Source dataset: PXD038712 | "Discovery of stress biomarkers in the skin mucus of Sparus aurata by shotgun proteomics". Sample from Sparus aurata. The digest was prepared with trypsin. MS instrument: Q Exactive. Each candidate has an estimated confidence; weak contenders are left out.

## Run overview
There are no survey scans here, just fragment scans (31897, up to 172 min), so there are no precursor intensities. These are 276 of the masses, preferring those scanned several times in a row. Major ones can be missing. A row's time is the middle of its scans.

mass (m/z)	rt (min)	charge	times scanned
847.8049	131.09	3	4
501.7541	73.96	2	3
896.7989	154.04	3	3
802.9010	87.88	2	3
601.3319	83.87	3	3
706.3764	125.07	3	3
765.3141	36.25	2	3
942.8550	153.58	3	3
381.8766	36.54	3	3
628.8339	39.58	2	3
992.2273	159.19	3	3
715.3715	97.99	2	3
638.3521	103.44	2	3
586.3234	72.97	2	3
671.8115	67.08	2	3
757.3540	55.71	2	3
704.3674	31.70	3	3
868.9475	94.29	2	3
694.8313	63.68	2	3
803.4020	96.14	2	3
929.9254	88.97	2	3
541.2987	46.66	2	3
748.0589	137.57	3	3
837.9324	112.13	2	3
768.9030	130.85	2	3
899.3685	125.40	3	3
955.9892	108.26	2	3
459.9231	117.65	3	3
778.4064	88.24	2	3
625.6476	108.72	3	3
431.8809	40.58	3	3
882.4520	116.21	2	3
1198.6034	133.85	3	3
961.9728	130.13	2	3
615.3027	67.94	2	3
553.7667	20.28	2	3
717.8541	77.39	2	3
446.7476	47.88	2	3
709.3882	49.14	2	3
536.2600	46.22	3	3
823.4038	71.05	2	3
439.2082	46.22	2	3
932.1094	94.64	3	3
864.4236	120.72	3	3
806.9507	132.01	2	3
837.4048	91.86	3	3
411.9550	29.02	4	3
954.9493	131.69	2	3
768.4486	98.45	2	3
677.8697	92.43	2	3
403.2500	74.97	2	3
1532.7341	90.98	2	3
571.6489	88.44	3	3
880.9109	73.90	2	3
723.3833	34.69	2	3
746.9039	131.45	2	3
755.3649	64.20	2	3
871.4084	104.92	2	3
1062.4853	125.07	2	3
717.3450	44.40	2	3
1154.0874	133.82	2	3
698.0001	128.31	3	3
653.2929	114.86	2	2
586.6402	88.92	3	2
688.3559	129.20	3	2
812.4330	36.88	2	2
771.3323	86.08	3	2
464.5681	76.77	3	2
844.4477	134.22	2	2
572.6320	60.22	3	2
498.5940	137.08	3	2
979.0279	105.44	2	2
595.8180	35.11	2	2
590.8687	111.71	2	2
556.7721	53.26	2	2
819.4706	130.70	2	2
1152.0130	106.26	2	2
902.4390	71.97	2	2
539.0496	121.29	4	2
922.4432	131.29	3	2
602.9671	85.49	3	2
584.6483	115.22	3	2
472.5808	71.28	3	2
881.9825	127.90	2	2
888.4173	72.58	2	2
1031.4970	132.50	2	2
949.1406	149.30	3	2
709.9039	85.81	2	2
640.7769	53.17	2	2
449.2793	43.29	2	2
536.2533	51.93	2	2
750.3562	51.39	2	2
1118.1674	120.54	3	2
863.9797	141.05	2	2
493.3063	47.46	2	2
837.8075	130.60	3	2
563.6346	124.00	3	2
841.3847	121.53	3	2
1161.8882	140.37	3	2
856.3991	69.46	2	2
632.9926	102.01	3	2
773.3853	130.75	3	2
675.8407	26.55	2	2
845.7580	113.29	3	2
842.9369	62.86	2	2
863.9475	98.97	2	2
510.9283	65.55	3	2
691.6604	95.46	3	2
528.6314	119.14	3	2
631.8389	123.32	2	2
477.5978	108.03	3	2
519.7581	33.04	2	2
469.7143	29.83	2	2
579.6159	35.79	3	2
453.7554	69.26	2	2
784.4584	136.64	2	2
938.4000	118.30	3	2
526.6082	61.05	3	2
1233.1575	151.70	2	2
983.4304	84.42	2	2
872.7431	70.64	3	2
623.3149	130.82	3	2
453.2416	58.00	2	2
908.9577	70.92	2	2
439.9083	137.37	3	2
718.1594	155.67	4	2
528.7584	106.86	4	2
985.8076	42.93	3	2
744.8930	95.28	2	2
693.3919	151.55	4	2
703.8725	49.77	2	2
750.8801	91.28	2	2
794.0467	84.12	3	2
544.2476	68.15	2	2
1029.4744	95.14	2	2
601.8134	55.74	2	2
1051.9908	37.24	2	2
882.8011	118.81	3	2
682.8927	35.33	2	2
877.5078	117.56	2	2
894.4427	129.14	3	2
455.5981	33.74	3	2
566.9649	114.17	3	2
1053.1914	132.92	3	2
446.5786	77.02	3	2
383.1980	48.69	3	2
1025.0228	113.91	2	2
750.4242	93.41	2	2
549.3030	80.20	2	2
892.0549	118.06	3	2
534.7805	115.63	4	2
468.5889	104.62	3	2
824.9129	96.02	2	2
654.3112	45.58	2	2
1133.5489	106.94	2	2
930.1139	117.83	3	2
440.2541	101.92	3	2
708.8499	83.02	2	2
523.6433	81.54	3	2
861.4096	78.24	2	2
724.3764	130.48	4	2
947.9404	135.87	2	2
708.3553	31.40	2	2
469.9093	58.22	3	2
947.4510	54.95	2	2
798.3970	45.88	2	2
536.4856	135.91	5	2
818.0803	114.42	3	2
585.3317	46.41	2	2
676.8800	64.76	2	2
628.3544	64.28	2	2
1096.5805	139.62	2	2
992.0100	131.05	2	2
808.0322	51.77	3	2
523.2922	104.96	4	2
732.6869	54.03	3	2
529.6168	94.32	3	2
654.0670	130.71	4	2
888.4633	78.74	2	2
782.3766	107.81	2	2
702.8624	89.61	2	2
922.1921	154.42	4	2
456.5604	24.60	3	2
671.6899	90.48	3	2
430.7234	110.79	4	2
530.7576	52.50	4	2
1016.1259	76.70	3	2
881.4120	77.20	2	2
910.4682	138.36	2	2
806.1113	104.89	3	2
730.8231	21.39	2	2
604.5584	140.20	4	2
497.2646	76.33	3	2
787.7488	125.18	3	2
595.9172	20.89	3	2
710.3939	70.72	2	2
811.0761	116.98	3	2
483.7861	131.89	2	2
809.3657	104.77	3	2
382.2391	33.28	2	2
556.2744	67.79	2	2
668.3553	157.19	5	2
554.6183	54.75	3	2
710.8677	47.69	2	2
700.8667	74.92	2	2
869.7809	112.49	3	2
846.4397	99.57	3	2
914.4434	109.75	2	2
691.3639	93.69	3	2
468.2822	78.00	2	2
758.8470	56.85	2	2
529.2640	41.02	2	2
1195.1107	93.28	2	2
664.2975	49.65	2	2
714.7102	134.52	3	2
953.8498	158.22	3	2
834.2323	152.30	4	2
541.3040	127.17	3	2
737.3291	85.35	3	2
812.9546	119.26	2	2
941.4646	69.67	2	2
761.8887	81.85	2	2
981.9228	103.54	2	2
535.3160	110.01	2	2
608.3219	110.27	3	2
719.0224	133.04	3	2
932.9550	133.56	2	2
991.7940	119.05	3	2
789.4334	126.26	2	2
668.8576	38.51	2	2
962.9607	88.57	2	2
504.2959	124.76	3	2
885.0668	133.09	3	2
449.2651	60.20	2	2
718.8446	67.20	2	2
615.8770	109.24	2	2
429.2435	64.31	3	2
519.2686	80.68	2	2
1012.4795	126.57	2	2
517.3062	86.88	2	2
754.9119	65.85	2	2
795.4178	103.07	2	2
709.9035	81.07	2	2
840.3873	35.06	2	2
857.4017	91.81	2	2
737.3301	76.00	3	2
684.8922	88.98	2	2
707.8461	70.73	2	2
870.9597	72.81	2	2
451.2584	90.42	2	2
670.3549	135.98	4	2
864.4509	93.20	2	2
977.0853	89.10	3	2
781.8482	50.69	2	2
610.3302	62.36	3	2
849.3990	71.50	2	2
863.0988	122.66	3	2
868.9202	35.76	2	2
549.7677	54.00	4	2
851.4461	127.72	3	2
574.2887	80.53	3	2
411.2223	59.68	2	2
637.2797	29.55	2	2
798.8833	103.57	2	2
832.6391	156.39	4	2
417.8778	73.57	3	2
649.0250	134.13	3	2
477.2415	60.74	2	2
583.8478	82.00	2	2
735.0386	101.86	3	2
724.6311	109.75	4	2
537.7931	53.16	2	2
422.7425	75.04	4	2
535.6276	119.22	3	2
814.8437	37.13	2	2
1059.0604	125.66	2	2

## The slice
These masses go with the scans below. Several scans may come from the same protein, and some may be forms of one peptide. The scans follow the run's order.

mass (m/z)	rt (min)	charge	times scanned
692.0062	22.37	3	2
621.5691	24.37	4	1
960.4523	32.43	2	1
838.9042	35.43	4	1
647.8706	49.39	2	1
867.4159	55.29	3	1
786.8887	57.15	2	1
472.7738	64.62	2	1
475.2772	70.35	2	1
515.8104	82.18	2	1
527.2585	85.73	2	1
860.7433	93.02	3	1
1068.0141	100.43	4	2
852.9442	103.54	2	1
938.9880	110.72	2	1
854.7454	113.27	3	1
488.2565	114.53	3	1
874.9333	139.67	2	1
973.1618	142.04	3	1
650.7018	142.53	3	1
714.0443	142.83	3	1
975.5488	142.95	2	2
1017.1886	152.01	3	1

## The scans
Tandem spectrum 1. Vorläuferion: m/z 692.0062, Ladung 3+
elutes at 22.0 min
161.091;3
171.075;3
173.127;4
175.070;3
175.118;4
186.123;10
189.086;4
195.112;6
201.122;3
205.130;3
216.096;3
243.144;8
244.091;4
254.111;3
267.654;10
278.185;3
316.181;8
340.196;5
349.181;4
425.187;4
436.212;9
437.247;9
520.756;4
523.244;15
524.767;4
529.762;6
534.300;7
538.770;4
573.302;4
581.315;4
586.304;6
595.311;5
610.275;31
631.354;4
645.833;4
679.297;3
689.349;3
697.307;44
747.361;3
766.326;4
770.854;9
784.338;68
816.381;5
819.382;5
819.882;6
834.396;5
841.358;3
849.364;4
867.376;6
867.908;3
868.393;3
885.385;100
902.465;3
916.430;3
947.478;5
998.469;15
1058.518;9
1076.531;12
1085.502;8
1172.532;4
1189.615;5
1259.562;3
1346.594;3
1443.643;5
Likeliest peptide: GGKPPPPPSSSSITSSSSSSSR
Chance of being right: 99%
Protein: WAS/WASL interacting protein family member 2 (WIPF2, A0A671TT95)
Peak labels:
161.091 → TS-CO internal
171.075 → TS-H2O internal
173.127 → SI-CO internal
175.070 → SS internal
175.118 → y1
186.123 → GK internal
189.086 → TS internal
195.112 → PP internal
201.122 → SI internal
243.144 → b3
267.654 → b6(2+)
316.181 → b7(2+)
340.196 → b4
349.181 → y3
436.212 → y4
437.247 → b5
523.244 → y5
529.762 → b12-H2O(2+)
534.300 → b6
538.770 → b12(2+)
573.302 → PPPPPS internal
586.304 → b13-H2O(2+)
595.311 → b13(2+)
610.275 → y6
631.354 → b7
645.833 → b14(2+)
679.297 → y7-H2O
689.349 → b15(2+)
697.307 → y7
766.326 → y8-H2O
770.854 → y16(2+)
784.338 → y8
819.382 → y17(2+)
819.882 → y17(2+)+i
867.376 → y9-H2O
867.908 → y18(2+)
885.385 → y9
902.465 → b10
916.430 → y19(2+)
998.469 → y10
1058.518 → b12-H2O
1076.531 → b12
1085.502 → y11
1172.532 → y12
1189.615 → b13
1259.562 → y13
1346.594 → y14
1443.643 → y15

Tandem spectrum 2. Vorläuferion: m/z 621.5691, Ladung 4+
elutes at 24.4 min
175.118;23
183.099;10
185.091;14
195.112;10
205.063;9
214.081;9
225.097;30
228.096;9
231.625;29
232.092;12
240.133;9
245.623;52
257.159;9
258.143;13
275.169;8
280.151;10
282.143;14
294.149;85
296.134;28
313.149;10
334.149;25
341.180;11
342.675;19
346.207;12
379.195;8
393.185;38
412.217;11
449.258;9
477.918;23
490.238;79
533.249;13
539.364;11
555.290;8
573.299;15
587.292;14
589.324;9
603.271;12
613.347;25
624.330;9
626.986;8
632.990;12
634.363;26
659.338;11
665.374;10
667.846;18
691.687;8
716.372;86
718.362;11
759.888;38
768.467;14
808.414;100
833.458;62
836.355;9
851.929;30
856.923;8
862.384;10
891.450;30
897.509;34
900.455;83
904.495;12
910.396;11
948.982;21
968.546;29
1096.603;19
Likeliest peptide: SHAPPPPPSPSPSSQQGGRPPPPAR
Chance of being right: 99%
Protein: WAS/WASL interacting protein family member 2 (WIPF2, A0A671TT95)
Peak labels:
175.118 → y1
185.091 → PS internal
195.112 → PP internal
225.097 → b2
245.623 → b5(2+)
282.143 → PPS internal
294.149 → b6(2+)
296.134 → b3
342.675 → b7(2+)
379.195 → PPPS internal
393.185 → b4
477.918 → y14(3+)
490.238 → b5
573.299 → PPPPPS internal
587.292 → b6
624.330 → y12(2+)
632.990 → y19(3+)
634.363 → y6
659.338 → y13-NH3(2+)
667.846 → y13(2+)
716.372 → y14(2+)
759.888 → y15(2+)
808.414 → y16(2+)
851.929 → y17(2+)
891.450 → y18-H2O(2+)
900.455 → y18(2+)
948.982 → y19(2+)

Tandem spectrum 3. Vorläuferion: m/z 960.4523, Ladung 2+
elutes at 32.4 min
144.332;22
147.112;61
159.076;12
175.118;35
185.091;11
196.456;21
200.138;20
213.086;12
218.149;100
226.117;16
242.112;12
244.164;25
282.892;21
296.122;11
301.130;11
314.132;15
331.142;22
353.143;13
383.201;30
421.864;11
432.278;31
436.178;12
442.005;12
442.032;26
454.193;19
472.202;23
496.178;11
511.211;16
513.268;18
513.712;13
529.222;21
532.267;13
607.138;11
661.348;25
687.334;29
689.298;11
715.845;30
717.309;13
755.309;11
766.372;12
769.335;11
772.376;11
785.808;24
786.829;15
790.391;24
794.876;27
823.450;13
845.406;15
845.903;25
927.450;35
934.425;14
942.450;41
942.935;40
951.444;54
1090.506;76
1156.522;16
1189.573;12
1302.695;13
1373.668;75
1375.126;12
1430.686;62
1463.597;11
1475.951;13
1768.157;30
Likeliest peptide: ETTGTGPSVYHENDTIAK
Chance of being right: 99%
Protein: VPS26, retromer complex component B (VPS26B, A0A671WP75)
Peak labels:
147.112 → y1
159.076 → TG internal
185.091 → PS internal
200.138 → y2-H2O
213.086 → b2-H2O
218.149 → y2
242.112 → GPS internal
301.130 → YH internal
314.132 → b3-H2O
432.278 → y4
472.202 → b5-H2O
496.178 → HEND internal
529.222 → b6-H2O
661.348 → y6
687.334 → y12(2+)
715.845 → y13(2+)
766.372 → y14(2+)
772.376 → y7-H2O
786.829 → b15-NH3(2+)
790.391 → y7
794.876 → y15(2+)
845.406 → y16(2+)
845.903 → y16(2+)+i
927.450 → y8
951.444 → precursor-H2O(2+)
1090.506 → y9
1189.573 → y10
1373.668 → y12
1430.686 → y13

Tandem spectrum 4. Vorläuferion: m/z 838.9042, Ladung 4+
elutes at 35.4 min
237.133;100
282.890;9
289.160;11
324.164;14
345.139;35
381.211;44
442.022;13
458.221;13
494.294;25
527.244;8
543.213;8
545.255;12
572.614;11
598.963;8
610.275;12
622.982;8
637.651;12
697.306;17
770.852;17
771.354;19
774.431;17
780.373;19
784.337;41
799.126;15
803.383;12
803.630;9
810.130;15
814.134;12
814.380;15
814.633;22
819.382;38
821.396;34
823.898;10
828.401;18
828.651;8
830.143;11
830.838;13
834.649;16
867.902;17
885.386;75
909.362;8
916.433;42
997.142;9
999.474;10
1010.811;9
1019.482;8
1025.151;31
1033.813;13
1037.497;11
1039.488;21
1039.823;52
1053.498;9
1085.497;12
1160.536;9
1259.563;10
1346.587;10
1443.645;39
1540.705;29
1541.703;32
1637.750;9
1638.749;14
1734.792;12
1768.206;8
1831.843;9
Likeliest peptide: VHSSASSELHSRGGKPPPPPSSSSITSSSSSSSR as its M+1 isotope
Chance of being right: 90%
Protein: WAS/WASL interacting protein family member 2 (WIPF2, A0A671TT95)
Peak labels:
237.133 → b2
324.164 → b3
610.275 → y6
697.306 → y7
770.852 → y16(2+)
771.354 → y16(2+)+i
784.337 → y8
819.382 → y17(2+)
867.902 → y18(2+)
885.386 → y9
916.433 → y19(2+)
1037.497 → y22(2+)
1085.497 → y11
1259.563 → y13
1346.587 → y14
1443.645 → y15
1540.705 → y16
1541.703 → y16+i
1637.750 → y17
1638.749 → y17+i
1734.792 → y18
1831.843 → y19

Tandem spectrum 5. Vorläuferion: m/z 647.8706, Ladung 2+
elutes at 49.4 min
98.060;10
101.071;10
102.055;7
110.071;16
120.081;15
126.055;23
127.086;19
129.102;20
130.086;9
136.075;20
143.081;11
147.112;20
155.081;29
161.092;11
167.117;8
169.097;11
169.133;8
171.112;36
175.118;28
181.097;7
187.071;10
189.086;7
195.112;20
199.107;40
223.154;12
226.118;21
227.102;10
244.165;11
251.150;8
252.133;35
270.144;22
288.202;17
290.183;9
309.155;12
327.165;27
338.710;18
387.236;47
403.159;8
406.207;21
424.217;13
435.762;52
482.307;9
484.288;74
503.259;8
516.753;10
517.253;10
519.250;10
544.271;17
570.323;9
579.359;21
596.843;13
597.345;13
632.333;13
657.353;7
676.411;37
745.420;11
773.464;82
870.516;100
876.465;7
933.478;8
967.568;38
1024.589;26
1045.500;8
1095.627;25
Likeliest peptide: TPAGPPPPPPPIR as its M+1 isotope
Chance of being right: 99%
Protein: WAS/WASL interacting protein family member 2 (WIPF2, A0A671TT95)
Peak labels:
127.086 → GP-CO internal
155.081 → GP internal
167.117 → PP-CO internal
169.097 → PA internal
171.112 → a2
175.118 → y1
181.097 → b2-H2O
195.112 → PP internal
199.107 → b2
226.118 → PAG internal
252.133 → b3-H2O
270.144 → b3
288.202 → y2
309.155 → b4-H2O
327.165 → b4
338.710 → y6(2+)
387.236 → y7(2+)
406.207 → b5-H2O
424.217 → b5
435.762 → y8(2+)
482.307 → y4
484.288 → y9(2+)
503.259 → b6-H2O
579.359 → y5
596.843 → y12(2+)
597.345 → y12(2+)+i
676.411 → y6
773.464 → y7
870.516 → y8
967.568 → y9
1024.589 → y10
1095.627 → y11

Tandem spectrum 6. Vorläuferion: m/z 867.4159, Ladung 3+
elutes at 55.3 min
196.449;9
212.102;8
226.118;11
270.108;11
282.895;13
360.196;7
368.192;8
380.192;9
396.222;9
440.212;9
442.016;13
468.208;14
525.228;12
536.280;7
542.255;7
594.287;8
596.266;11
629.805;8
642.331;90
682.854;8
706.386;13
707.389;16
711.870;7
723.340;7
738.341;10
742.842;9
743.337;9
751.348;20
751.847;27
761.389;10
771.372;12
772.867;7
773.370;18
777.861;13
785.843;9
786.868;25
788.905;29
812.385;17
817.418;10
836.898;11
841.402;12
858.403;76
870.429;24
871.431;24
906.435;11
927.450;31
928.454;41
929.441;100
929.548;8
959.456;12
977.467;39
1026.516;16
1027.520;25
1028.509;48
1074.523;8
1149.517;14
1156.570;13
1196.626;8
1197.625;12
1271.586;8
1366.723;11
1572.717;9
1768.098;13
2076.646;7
Likeliest peptide: APQVDLHSEPPSADGAVASEPNAGQR
Chance of being right: 99%
Protein: DNA replication licensing factor MCM4 (MCM4, A0A671UPS9)
Peak labels:
212.102 → PN internal
226.118 → PQ internal
360.196 → y3
396.222 → b4
440.212 → PQVD internal
468.208 → PPSAD internal
525.228 → PPSADG internal
629.805 → b12(2+)
642.331 → y6
742.842 → b15-NH3(2+)
751.348 → b15(2+)
751.847 → b15(2+)+i
761.389 → b7
771.372 → y7
777.861 → b16-H2O(2+)
786.868 → b16(2+)
812.385 → y17(2+)
858.403 → y8
906.435 → b19-H2O(2+)
929.441 → y9
959.456 → b9-H2O
977.467 → b9
1028.509 → y10
1074.523 → b10
1149.517 → b24(2+)
1156.570 → y12
1271.586 → y13
1572.717 → b16

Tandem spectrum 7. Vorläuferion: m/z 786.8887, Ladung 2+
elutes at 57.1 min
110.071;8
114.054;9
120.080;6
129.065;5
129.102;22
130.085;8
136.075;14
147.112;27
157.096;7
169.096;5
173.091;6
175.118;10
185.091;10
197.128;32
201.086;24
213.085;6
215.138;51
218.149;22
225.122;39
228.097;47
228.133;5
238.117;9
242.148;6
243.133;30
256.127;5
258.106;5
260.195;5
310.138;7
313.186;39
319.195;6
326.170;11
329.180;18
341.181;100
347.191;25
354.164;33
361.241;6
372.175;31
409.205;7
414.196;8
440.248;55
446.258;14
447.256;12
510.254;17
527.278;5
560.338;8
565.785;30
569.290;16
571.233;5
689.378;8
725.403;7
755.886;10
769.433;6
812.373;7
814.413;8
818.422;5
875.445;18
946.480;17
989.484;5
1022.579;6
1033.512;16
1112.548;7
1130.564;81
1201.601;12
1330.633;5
Likeliest peptide: ELEAPSAGEELQTAK
Chance of being right: 99%
Protein: UTP6 small subunit processome component (UTP6, A0A671U938)
Peak labels:
129.065 → AG internal
129.102 → y1-H2O
130.085 → y1-NH3
147.112 → y1
157.096 → PS-CO internal
169.096 → AP internal
173.091 → TA internal
185.091 → PS internal
201.086 → EA internal
215.138 → a2
218.149 → y2
225.122 → b2-H2O
238.117 → APS-H2O internal
242.148 → LQ internal
243.133 → b2
256.127 → APS internal
258.106 → AGE internal
319.195 → y3
354.164 → b3-H2O
372.175 → b3
447.256 → y4
560.338 → y5
565.785 → y11(2+)
571.233 → PSAGEE internal
689.378 → y6
818.422 → y7
875.445 → y8
946.480 → y9
1033.512 → y10
1112.548 → y11-H2O
1130.564 → y11
1201.601 → y12
1330.633 → y13

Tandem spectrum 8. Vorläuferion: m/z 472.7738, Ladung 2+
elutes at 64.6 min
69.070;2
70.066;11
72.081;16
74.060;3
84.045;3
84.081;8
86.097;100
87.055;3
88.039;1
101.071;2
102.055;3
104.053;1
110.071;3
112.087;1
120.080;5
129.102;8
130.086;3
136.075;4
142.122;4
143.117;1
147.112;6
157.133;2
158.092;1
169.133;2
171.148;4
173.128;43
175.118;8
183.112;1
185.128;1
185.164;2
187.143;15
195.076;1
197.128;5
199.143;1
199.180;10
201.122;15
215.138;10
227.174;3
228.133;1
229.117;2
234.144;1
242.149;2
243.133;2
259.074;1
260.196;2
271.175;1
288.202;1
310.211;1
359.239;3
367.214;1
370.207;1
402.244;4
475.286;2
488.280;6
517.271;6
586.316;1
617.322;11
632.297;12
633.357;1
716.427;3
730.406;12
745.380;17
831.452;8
Likeliest peptide: ITIEEAIR
Chance of being right: 99%
Protein: Desmoplakin (DSP, A0A671Y523)
Peak labels:
74.060 → immonium T
84.045 → immonium E-H2O
86.097 → immonium L/I
102.055 → immonium E
112.087 → immonium R-NH3
157.133 → AI-CO internal
158.092 → y1-NH3
175.118 → y1
185.128 → AI internal
187.143 → a2
197.128 → b2-H2O
215.138 → b2
243.133 → IE internal
271.175 → y2-NH3
288.202 → y2
310.211 → b3-H2O
359.239 → y3
488.280 → y4
617.322 → y5
730.406 → y6
831.452 → y7
Further peaks fit a co-eluting peptide: SLLDDNLR (2+, m/z 473.25): b2 201.122, y3 402.244, y4 517.271, y5 632.297, y6 745.380

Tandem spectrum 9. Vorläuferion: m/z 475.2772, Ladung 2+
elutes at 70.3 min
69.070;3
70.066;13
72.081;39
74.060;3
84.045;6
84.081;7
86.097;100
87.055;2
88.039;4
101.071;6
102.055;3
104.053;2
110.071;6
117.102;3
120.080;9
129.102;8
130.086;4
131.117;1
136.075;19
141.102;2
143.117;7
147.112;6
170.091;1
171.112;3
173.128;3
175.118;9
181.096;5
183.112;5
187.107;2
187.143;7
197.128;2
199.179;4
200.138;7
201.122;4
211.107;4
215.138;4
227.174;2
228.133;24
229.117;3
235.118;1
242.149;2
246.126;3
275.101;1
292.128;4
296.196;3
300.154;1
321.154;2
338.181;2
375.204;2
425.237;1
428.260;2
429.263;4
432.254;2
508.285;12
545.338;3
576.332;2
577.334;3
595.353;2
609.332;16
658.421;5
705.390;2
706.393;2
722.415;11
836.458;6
Likeliest peptide: INITGIYR
Chance of being right: 99%
Protein: DNA replication licensing factor MCM4 (MCM4, A0A671UPS9)
Peak labels:
74.060 → immonium T
86.097 → immonium L/I
87.055 → immonium N
136.075 → immonium Y
143.117 → GI-CO internal
171.112 → GI internal
175.118 → y1
187.143 → IT-CO internal
197.128 → IT-H2O internal
200.138 → a2
211.107 → b2-NH3
215.138 → IT internal
228.133 → b2
321.154 → y2-NH3
338.181 → y2
425.237 → b4-NH3
508.285 → y4
609.332 → y5
705.390 → y6-NH3
722.415 → y6
836.458 → y7

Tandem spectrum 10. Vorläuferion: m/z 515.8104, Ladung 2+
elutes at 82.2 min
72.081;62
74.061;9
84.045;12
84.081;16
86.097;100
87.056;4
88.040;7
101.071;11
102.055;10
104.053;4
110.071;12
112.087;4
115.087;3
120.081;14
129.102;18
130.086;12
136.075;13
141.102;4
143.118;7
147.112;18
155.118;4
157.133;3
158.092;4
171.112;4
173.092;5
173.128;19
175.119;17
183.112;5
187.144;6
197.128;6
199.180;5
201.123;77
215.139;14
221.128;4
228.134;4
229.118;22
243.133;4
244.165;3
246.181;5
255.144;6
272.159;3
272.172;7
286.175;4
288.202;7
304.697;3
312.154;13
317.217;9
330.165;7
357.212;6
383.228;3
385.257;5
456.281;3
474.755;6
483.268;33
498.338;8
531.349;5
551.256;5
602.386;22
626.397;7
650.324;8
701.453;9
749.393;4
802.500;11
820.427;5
Likeliest peptide: DLTVATIAVK
Chance of being right: 99%
Protein: Bifunctional purine biosynthesis protein ATIC (ATIC, A0A671WVK0)
Peak labels:
72.081 → immonium V
74.061 → immonium T
84.081 → immonium K-NH3
86.097 → immonium L/I
88.040 → a1
129.102 → y1-H2O
130.086 → y1-NH3
143.118 → VA-CO internal
147.112 → y1
171.112 → VA internal
173.092 → AT internal
187.144 → LT-CO internal
197.128 → LT-H2O internal
201.123 → a2
215.139 → LT internal
229.118 → b2
246.181 → y2
272.159 → TVA internal
286.175 → ATI internal
312.154 → b3-H2O
317.217 → y3
330.165 → b3
357.212 → ATIA internal
531.349 → y5
602.386 → y6
701.453 → y7
802.500 → y8

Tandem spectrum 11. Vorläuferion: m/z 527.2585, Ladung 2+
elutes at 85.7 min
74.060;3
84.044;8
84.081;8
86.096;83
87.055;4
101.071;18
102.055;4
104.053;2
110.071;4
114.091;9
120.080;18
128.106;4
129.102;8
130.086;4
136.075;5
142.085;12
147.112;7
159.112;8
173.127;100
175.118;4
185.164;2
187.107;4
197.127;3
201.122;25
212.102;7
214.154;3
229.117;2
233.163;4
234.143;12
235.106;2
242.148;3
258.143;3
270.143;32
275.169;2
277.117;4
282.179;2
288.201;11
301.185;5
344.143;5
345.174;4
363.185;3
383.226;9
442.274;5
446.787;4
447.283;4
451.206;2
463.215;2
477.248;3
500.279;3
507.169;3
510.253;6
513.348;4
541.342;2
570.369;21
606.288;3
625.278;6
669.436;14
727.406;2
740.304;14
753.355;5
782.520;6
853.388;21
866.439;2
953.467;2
Likeliest peptide: SIIDDFESK
Chance of being right: 99%
Protein: WAS/WASL interacting protein family member 2 (WIPF2, A0A671TT95)
Peak labels:
84.044 → immonium E-H2O
84.081 → immonium K-NH3
86.096 → immonium L/I
102.055 → immonium E
120.080 → immonium F
129.102 → y1-H2O
130.086 → y1-NH3
147.112 → y1
173.127 → a2
201.122 → b2
229.117 → ID internal
234.143 → y2
277.117 → FE internal
344.143 → IDD internal
345.174 → y3-H2O
363.185 → y3
507.169 → DDFE internal
510.253 → y4
625.278 → y5
740.304 → y6
853.388 → y7

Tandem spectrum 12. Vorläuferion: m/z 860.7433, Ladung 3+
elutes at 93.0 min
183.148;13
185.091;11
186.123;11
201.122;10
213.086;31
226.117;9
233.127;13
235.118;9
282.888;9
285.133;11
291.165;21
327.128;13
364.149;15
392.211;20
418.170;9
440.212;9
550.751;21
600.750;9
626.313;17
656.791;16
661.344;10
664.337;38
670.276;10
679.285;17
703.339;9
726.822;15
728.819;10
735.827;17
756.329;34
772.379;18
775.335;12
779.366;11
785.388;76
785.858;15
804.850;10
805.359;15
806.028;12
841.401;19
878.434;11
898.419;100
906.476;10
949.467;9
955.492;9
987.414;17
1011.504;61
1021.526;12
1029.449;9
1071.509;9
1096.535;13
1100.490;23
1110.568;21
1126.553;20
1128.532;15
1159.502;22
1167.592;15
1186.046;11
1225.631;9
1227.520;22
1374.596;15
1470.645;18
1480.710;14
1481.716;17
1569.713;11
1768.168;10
Likeliest peptide: LPDNPERYDPDTGVLGSQSFTSGK
Chance of being right: 90%
Protein: Tripartite motif-containing protein 35-like (LOC115595440, A0A671WRC4)
Peak labels:
183.148 → a2
186.123 → y2-H2O
291.165 → y3
327.128 → PDN internal
392.211 → y4
440.212 → b4
550.751 → b9(2+)
626.313 → y6
656.791 → b11(2+)
726.822 → b13-H2O(2+)
735.827 → b13(2+)
841.401 → y8
898.419 → y9
1011.504 → y10
1100.490 → b9
1110.568 → y11
1167.592 → y12
1470.645 → b13
1480.710 → y15
1481.716 → y15+i
1569.713 → b14

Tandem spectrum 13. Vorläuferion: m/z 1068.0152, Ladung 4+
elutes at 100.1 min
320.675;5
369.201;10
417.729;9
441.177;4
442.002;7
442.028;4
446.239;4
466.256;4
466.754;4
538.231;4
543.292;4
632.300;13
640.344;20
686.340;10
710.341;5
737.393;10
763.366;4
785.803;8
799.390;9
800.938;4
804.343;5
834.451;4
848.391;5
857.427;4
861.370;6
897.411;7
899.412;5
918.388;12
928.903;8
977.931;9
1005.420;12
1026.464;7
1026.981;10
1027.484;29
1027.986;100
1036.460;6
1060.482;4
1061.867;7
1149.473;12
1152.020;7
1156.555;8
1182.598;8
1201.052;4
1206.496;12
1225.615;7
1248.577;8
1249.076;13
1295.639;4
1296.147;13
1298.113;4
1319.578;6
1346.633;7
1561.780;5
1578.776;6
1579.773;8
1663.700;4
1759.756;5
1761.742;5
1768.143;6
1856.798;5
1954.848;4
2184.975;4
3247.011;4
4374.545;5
Likeliest peptide: none found

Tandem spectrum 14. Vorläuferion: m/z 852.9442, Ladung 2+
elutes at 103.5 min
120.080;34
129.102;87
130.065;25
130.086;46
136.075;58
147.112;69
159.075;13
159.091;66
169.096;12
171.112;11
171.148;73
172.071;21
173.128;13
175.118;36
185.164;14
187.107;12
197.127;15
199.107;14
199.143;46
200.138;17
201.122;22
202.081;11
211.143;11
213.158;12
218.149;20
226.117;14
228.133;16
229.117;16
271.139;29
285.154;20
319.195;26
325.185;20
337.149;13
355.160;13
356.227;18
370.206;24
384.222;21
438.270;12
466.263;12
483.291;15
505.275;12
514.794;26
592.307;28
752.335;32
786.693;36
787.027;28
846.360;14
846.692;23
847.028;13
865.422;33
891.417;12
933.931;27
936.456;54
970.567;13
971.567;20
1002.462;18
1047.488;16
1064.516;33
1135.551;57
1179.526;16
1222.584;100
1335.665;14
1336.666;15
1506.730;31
Likeliest peptide: VVGNLSAQALC[Carbamidomethyl]SWTAK
Chance of being right: 99%
Protein: Intersectin 2b (ITSN2, A0A671UZT7)
Peak labels:
129.102 → y1-H2O
130.086 → y1-NH3
147.112 → y1
159.075 → SA internal
159.091 → immonium W
171.148 → a2
172.071 → GN internal
199.143 → b2
200.138 → y2-H2O
201.122 → y2-NH3
218.149 → y2
228.133 → NL internal
271.139 → VGN internal
285.154 → GNL internal
319.195 → y3
370.206 → b4
384.222 → VGNL internal
466.263 → b5-NH3
483.291 → b5
505.275 → y4
592.307 → y5
752.335 → y6
865.422 → y7
936.456 → y8
1047.488 → y9-NH3
1064.516 → y9
1135.551 → y10
1222.584 → y11
1335.665 → y12
1336.666 → y12+i
1506.730 → y14

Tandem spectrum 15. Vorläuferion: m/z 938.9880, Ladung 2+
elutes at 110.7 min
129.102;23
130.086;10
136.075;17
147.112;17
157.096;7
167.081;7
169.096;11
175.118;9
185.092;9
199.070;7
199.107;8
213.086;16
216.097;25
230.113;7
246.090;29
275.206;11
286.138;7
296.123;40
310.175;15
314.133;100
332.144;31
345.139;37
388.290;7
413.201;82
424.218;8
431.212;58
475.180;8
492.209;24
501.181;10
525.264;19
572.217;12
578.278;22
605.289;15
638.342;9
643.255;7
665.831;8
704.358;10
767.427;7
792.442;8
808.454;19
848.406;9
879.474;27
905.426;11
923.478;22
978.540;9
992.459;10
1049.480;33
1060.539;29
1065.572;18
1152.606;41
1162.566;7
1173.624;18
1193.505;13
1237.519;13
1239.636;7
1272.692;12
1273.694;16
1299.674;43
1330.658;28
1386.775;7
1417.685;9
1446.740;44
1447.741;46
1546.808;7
Likeliest peptide: [Acetyl]-STTVFFSSVSSSTEIKK
Chance of being right: 90%
Protein: SH3 domain-binding glutamic acid-rich-like protein 3 (zgc:153284, A0A671VR41)
Peak labels:
129.102 → y1-H2O
130.086 → y1-NH3
147.112 → y1
213.086 → b2-H2O
275.206 → y2
314.133 → b3-H2O
332.144 → b3
388.290 → y3
413.201 → b4-H2O
431.212 → b4
578.278 → b5
792.442 → y7
879.474 → y8
978.540 → y9
1065.572 → y10
1152.606 → y11
1299.674 → y12
1446.740 → y13
1447.741 → y13+i

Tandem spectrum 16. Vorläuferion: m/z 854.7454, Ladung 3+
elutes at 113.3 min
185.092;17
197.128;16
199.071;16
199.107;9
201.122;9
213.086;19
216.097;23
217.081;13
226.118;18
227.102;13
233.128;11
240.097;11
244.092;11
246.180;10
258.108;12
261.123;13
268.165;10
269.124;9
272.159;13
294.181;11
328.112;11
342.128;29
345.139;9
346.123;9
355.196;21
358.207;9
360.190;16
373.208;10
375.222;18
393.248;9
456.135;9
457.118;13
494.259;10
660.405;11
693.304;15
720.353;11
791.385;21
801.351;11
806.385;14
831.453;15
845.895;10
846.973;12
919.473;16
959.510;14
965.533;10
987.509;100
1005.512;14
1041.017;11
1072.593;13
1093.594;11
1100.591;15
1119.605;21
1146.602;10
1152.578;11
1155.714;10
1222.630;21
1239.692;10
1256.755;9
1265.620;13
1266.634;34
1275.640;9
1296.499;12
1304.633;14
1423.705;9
Likeliest peptide: [Acetyl]-SSEQQTDTPSPYVLPVASQGSDVK
Chance of being right: 90%
Protein: Si:ch211-157c3.4 (LOC115574826, A0A671XAQ1)
Peak labels:
199.071 → b2-H2O
217.081 → b2
246.180 → y2
268.165 → PVA internal
328.112 → b3-H2O
345.139 → SEQ internal
346.123 → b3
355.196 → PVAS internal
360.190 → PYV internal
494.259 → y10(2+)
720.353 → y7
791.385 → y8
987.509 → y10
1100.591 → y11

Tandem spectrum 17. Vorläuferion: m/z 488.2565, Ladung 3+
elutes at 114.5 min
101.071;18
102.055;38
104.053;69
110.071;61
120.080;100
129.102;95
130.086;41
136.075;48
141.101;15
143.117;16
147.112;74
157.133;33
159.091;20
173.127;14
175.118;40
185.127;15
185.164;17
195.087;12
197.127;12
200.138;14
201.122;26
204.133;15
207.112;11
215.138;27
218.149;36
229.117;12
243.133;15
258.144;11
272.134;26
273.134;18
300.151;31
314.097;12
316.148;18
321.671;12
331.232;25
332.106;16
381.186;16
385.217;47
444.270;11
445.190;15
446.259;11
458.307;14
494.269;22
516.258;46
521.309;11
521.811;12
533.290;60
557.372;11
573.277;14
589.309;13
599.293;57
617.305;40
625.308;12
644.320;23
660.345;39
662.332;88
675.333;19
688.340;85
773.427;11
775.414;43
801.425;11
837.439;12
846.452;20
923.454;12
Likeliest peptide: RDLMTALESDLAK
Chance of being right: 99%
Protein: Desmoplakin (DSP, A0A671Y523)
Peak labels:
102.055 → immonium E
104.053 → immonium M
129.102 → y1-H2O
130.086 → y1-NH3
147.112 → y1
157.133 → AL-CO internal
185.127 → AL internal
200.138 → y2-H2O
201.122 → y2-NH3
215.138 → LE-CO internal
218.149 → y2
229.117 → DL internal
243.133 → LE internal
258.144 → y5-H2O(2+)
272.134 → b2
300.151 → b5-H2O(2+)
314.097 → ESD-H2O internal
316.148 → SDL internal
331.232 → y3
332.106 → ESD internal
385.217 → b3
445.190 → LESD internal
446.259 → y4
516.258 → b4
533.290 → y5
589.309 → a5
599.293 → b5-H2O
617.305 → b5
644.320 → y6-H2O
660.345 → a6
662.332 → y6
688.340 → b6
773.427 → a7
775.414 → y7
801.425 → b7
846.452 → y8

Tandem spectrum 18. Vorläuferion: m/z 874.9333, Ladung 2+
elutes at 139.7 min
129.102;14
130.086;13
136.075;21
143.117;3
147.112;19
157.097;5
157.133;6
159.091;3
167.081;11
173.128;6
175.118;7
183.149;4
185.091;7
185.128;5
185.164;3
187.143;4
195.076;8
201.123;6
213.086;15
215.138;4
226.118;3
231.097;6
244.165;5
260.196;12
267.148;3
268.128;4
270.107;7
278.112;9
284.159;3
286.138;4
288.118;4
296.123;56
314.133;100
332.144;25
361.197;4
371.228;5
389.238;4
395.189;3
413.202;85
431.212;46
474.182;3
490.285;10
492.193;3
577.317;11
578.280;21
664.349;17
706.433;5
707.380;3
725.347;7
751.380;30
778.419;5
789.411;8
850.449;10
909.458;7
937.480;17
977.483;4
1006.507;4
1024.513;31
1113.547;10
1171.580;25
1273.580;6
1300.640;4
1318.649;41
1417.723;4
Against scan 15, this peptide measures about 128.11 Da lighter. Recurring here: that scan's b3, b4, b5 and y1. Shifted by that mass: scan 15's y7 to 664.349 (y6 here), y8 to 751.380 (y7 here), y9 to 850.449 (y8 here), y10 to 937.480 (y9 here), y11 to 1024.513 (y10 here).
Likeliest peptide: [Acetyl]-STTVFFSSVSSSTEIK
Chance of being right: 99%
Protein: SH3 domain-binding glutamic acid-rich-like protein 3 (zgc:153284, A0A671VR41)
Peak labels:
129.102 → y1-H2O
130.086 → y1-NH3
147.112 → y1
173.128 → TV-CO internal
201.123 → TV internal
213.086 → b2-H2O
231.097 → b2
260.196 → y2
314.133 → b3-H2O
332.144 → b3
371.228 → y3-H2O
389.238 → y3
413.202 → b4-H2O
431.212 → b4
490.285 → y4
577.317 → y5
578.280 → b5
664.349 → y6
725.347 → b6
751.380 → y7
850.449 → y8
937.480 → y9
1006.507 → y10-H2O
1024.513 → y10
1171.580 → y11
1300.640 → y12-H2O
1318.649 → y12
1417.723 → y13

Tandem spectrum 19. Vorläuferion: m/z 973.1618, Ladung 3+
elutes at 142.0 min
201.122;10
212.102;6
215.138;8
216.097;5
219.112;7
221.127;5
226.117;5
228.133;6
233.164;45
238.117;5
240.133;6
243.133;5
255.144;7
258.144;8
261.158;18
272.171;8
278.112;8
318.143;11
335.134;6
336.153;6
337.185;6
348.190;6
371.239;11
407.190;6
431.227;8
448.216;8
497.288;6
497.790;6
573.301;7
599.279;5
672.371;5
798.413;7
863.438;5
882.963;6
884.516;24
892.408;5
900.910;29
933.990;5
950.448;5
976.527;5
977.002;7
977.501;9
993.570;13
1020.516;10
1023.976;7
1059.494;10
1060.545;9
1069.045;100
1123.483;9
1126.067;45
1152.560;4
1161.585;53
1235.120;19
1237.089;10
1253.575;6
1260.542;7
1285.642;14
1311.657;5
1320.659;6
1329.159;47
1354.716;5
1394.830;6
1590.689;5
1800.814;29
Likeliest peptide: FISTFANPSSTGLYFREDGTLLEVPR
Chance of being right: 90%
Protein: Uncharacterized protein (ppp4r1l, A0A671U3J2)
Peak labels:
201.122 → IS internal
212.102 → NP internal
215.138 → TL internal
219.112 → FA internal
233.164 → a2
243.133 → LE internal
255.144 → y2-NH3
261.158 → b2
272.171 → y2
318.143 → STF-H2O internal
336.153 → STF internal
348.190 → b3
371.239 → y3
407.190 → STFA internal
431.227 → b4-H2O
882.963 → y15(2+)
884.516 → y8
977.002 → y17(2+)
977.501 → y17(2+)+i
1020.516 → y18(2+)
1069.045 → y19(2+)
1126.067 → y20(2+)
1161.585 → y21(2+)
1235.120 → y22(2+)
1285.642 → y23(2+)
1329.159 → y24(2+)

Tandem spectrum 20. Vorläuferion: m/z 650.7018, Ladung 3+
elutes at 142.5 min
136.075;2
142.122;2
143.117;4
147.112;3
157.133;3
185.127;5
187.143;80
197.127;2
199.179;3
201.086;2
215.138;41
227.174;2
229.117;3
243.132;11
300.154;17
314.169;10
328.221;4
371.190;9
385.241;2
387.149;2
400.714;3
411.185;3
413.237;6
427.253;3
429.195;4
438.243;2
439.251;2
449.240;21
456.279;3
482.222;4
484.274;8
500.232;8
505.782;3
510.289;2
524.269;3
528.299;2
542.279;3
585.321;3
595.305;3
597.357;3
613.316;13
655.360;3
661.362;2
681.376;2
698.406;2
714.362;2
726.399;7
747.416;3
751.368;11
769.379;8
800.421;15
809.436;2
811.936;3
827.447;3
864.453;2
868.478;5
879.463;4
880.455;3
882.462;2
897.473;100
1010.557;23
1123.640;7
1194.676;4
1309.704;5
Likeliest peptide: TLLEALDAILPPSRPTDK
Chance of being right: 90%
Protein: Elongation factor 1-alpha (LOC115578801, A0A671YTW0)
Peak labels:
147.112 → y1
157.133 → AL-CO internal
185.127 → AL internal
187.143 → a2
197.127 → b2-H2O
199.179 → LL-CO internal
201.086 → EA internal
215.138 → b2
227.174 → LL internal
229.117 → LD internal
243.132 → LE internal
300.154 → ALD internal
314.169 → LEA internal
328.221 → b3
371.190 → ALDA internal
400.714 → y7(2+)
413.237 → LDAI internal
427.253 → LLEA internal
429.195 → EALD internal
438.243 → PPSR internal
439.251 → b4-H2O
449.240 → y8(2+)
505.782 → y9(2+)
510.289 → b5-H2O
528.299 → b5
655.360 → y12(2+)
747.416 → y14(2+)
800.421 → y7
809.436 → b8-H2O
811.936 → y15(2+)
827.447 → b8
868.478 → y16(2+)
879.463 → y8-H2O
880.455 → y8-NH3
897.473 → y8
1010.557 → y9
1123.640 → y10
1194.676 → y11
1309.704 → y12

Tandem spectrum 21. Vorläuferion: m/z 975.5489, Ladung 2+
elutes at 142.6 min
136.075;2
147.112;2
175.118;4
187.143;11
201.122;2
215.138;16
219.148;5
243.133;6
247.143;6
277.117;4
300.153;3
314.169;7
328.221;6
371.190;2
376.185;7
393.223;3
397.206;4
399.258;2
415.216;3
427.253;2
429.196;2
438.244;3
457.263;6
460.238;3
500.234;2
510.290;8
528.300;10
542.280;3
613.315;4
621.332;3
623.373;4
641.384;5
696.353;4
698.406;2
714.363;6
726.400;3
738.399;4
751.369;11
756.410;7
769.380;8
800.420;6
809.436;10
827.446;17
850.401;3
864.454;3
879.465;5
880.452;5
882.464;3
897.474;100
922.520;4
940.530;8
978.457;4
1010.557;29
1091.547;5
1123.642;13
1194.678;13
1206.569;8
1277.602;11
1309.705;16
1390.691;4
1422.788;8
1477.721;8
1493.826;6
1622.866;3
The same neutral mass as scan 20, in a different charge state and at about the same time. The peaks in common include that scan's b8, y1, y7, y8, y9, y10, y11 and y12.
Likeliest peptide: TLLEALDAILPPSRPTDK
Chance of being right: 90%
Protein: Elongation factor 1-alpha (LOC115578801, A0A671YTW0)
Peak labels:
147.112 → y1
187.143 → a2
215.138 → b2
243.133 → LE internal
300.153 → ALD internal
314.169 → LEA internal
328.221 → b3
371.190 → ALDA internal
427.253 → LLEA internal
429.196 → EALD internal
438.244 → PPSR internal
457.263 → b4
460.238 → y4
510.290 → b5-H2O
528.300 → b5
623.373 → b6-H2O
641.384 → b6
738.399 → b7-H2O
756.410 → b7
800.420 → y7
809.436 → b8-H2O
827.446 → b8
879.465 → y8-H2O
880.452 → y8-NH3
897.474 → y8
922.520 → b9-H2O
940.530 → b9
1010.557 → y9
1123.642 → y10
1194.678 → y11
1309.705 → y12
1422.788 → y13
1493.826 → y14
1622.866 → y15

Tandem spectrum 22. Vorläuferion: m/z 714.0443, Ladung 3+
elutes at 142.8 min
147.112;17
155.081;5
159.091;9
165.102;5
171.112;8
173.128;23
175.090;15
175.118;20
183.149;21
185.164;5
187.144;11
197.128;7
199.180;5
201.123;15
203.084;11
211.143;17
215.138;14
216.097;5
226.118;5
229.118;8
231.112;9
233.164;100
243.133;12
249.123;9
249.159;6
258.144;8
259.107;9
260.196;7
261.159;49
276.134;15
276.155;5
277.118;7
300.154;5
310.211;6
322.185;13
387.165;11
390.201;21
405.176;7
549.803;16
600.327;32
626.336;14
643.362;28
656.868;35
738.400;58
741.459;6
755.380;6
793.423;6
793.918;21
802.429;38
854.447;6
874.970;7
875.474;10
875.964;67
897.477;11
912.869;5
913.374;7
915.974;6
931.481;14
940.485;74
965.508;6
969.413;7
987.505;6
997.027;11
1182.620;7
Likeliest peptide: FLEFQYLTGGLVEPGTGRR
Chance of being right: 99%
Protein: Desmoplakin (DSP, A0A671Y523)
Peak labels:
155.081 → PG internal
171.112 → GL internal
175.118 → y1
187.144 → LT-CO internal
197.128 → LT-H2O internal
201.123 → VE-CO internal
215.138 → LT internal
216.097 → TGG internal
229.118 → VE internal
233.164 → a2
243.133 → LE internal
249.123 → EF-CO internal
259.107 → EF-H2O internal
261.159 → b2
276.134 → FQ internal
277.118 → EF internal
322.185 → y6(2+)
387.165 → EFQ-H2O internal
390.201 → b3
405.176 → EFQ internal
549.803 → y11(2+)
600.327 → y12(2+)
626.336 → y6-NH3
643.362 → y6
656.868 → y13(2+)
738.400 → y14(2+)
755.380 → y7-NH3
793.423 → y15-H2O(2+)
793.918 → y15-NH3(2+)
802.429 → y15(2+)
854.447 → y8-NH3
875.964 → y16(2+)
931.481 → y17-H2O(2+)
940.485 → y17(2+)
997.027 → y18(2+)
1182.620 → y12-NH3

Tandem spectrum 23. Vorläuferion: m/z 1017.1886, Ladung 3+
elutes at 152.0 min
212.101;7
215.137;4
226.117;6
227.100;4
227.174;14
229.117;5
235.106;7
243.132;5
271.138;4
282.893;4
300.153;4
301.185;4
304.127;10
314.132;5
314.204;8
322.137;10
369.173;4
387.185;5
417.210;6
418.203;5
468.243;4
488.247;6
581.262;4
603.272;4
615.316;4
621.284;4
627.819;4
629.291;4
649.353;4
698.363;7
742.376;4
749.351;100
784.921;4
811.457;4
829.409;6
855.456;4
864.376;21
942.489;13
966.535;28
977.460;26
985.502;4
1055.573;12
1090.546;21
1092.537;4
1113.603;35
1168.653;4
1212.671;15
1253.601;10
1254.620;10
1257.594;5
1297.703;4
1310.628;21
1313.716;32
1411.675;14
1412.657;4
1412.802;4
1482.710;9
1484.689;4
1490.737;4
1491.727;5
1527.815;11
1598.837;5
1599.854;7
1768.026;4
Likeliest peptide: LLSPESALMLLEAQAATGYIIDPAYNER
Chance of being right: 99%
Protein: Desmoplakin (DSP, A0A671Y523)
Peak labels:
215.137 → LE-CO internal
227.100 → PE internal
227.174 → b2
229.117 → ID internal
235.106 → AY internal
243.132 → LE internal
271.138 → AQA internal
304.127 → TGY-H2O internal
314.132 → SPE internal
314.204 → b3
322.137 → TGY internal
418.203 → y3
581.262 → y4
629.291 → PESALM internal
698.363 → b7
749.351 → y6
811.457 → b8
864.376 → y7
942.489 → b9
977.460 → y8
1055.573 → b10
1090.546 → y9
1168.653 → b11
1253.601 → y10
1297.703 → b12
1310.628 → y11
1411.675 → y12
1482.710 → y13

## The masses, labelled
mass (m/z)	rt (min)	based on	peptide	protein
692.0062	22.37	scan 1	GGKPPPPPSSSSITSSSSSSSR	WIPF2
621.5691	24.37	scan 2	SHAPPPPPSPSPSSQQGGRPPPPAR	WIPF2
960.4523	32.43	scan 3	ETTGTGPSVYHENDTIAK	VPS26B
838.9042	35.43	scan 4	VHSSASSELHSRGGKPPPPPSSSSITSSSSSSSR as its M+1 isotope	WIPF2
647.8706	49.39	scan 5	TPAGPPPPPPPIR as its M+1 isotope	WIPF2
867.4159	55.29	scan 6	APQVDLHSEPPSADGAVASEPNAGQR	MCM4
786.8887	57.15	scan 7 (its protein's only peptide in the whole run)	ELEAPSAGEELQTAK	UTP6 (rests on one peptide)
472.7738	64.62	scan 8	ITIEEAIR	DSP
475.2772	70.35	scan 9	INITGIYR	MCM4
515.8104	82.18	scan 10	DLTVATIAVK	ATIC
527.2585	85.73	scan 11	SIIDDFESK	WIPF2
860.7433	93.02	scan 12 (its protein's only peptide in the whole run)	LPDNPERYDPDTGVLGSQSFTSGK	Tripartite motif-containing protein 35-like (A0A671WRC4) (rests on one peptide)
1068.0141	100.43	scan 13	unknown	-
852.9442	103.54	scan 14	VVGNLSAQALC[Carbamidomethyl]SWTAK	ITSN2
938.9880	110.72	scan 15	[Acetyl]-STTVFFSSVSSSTEIKK	SH3 domain-binding glutamic acid-rich-like protein 3 (A0A671VR41)
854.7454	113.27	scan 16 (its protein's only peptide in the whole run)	[Acetyl]-SSEQQTDTPSPYVLPVASQGSDVK	Si:ch211-157c3.4 (A0A671XAQ1) (rests on one peptide)
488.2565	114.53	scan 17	RDLMTALESDLAK	DSP
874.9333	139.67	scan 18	[Acetyl]-STTVFFSSVSSSTEIK	SH3 domain-binding glutamic acid-rich-like protein 3 (A0A671VR41)
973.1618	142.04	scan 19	FISTFANPSSTGLYFREDGTLLEVPR	ppp4r1l
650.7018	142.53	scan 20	TLLEALDAILPPSRPTDK	Elongation factor 1-alpha (A0A671YTW0)
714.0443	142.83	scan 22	FLEFQYLTGGLVEPGTGRR	DSP
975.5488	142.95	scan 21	TLLEALDAILPPSRPTDK	Elongation factor 1-alpha (A0A671YTW0)
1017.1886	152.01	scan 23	LLSPESALMLLEAQAATGYIIDPAYNER	DSP

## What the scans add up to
- Scans 1, 2, 4, 5 and 11: 5 peptides of WAS/WASL interacting protein family member 2 (WIPF2, A0A671TT95). These scans cover residues 249-273, 305-351 and 362-370 of its 412 residues.
- Scans 6 and 9: 2 peptides of DNA replication licensing factor MCM4 (MCM4, A0A671UPS9). These scans cover residues 119-144 and 383-390 of its 859 residues.
- Scans 8, 17, 22 and 23: 4 peptides of Desmoplakin (DSP, A0A671Y523). These scans cover residues 830-842, 1884-1911 and 2573-2599 of its 2715 residues.
- Scans 15 and 18: 2 peptides of SH3 domain-binding glutamic acid-rich-like protein 3 (zgc:153284, A0A671VR41). These scans cover residues 2-18 of its 91 residues.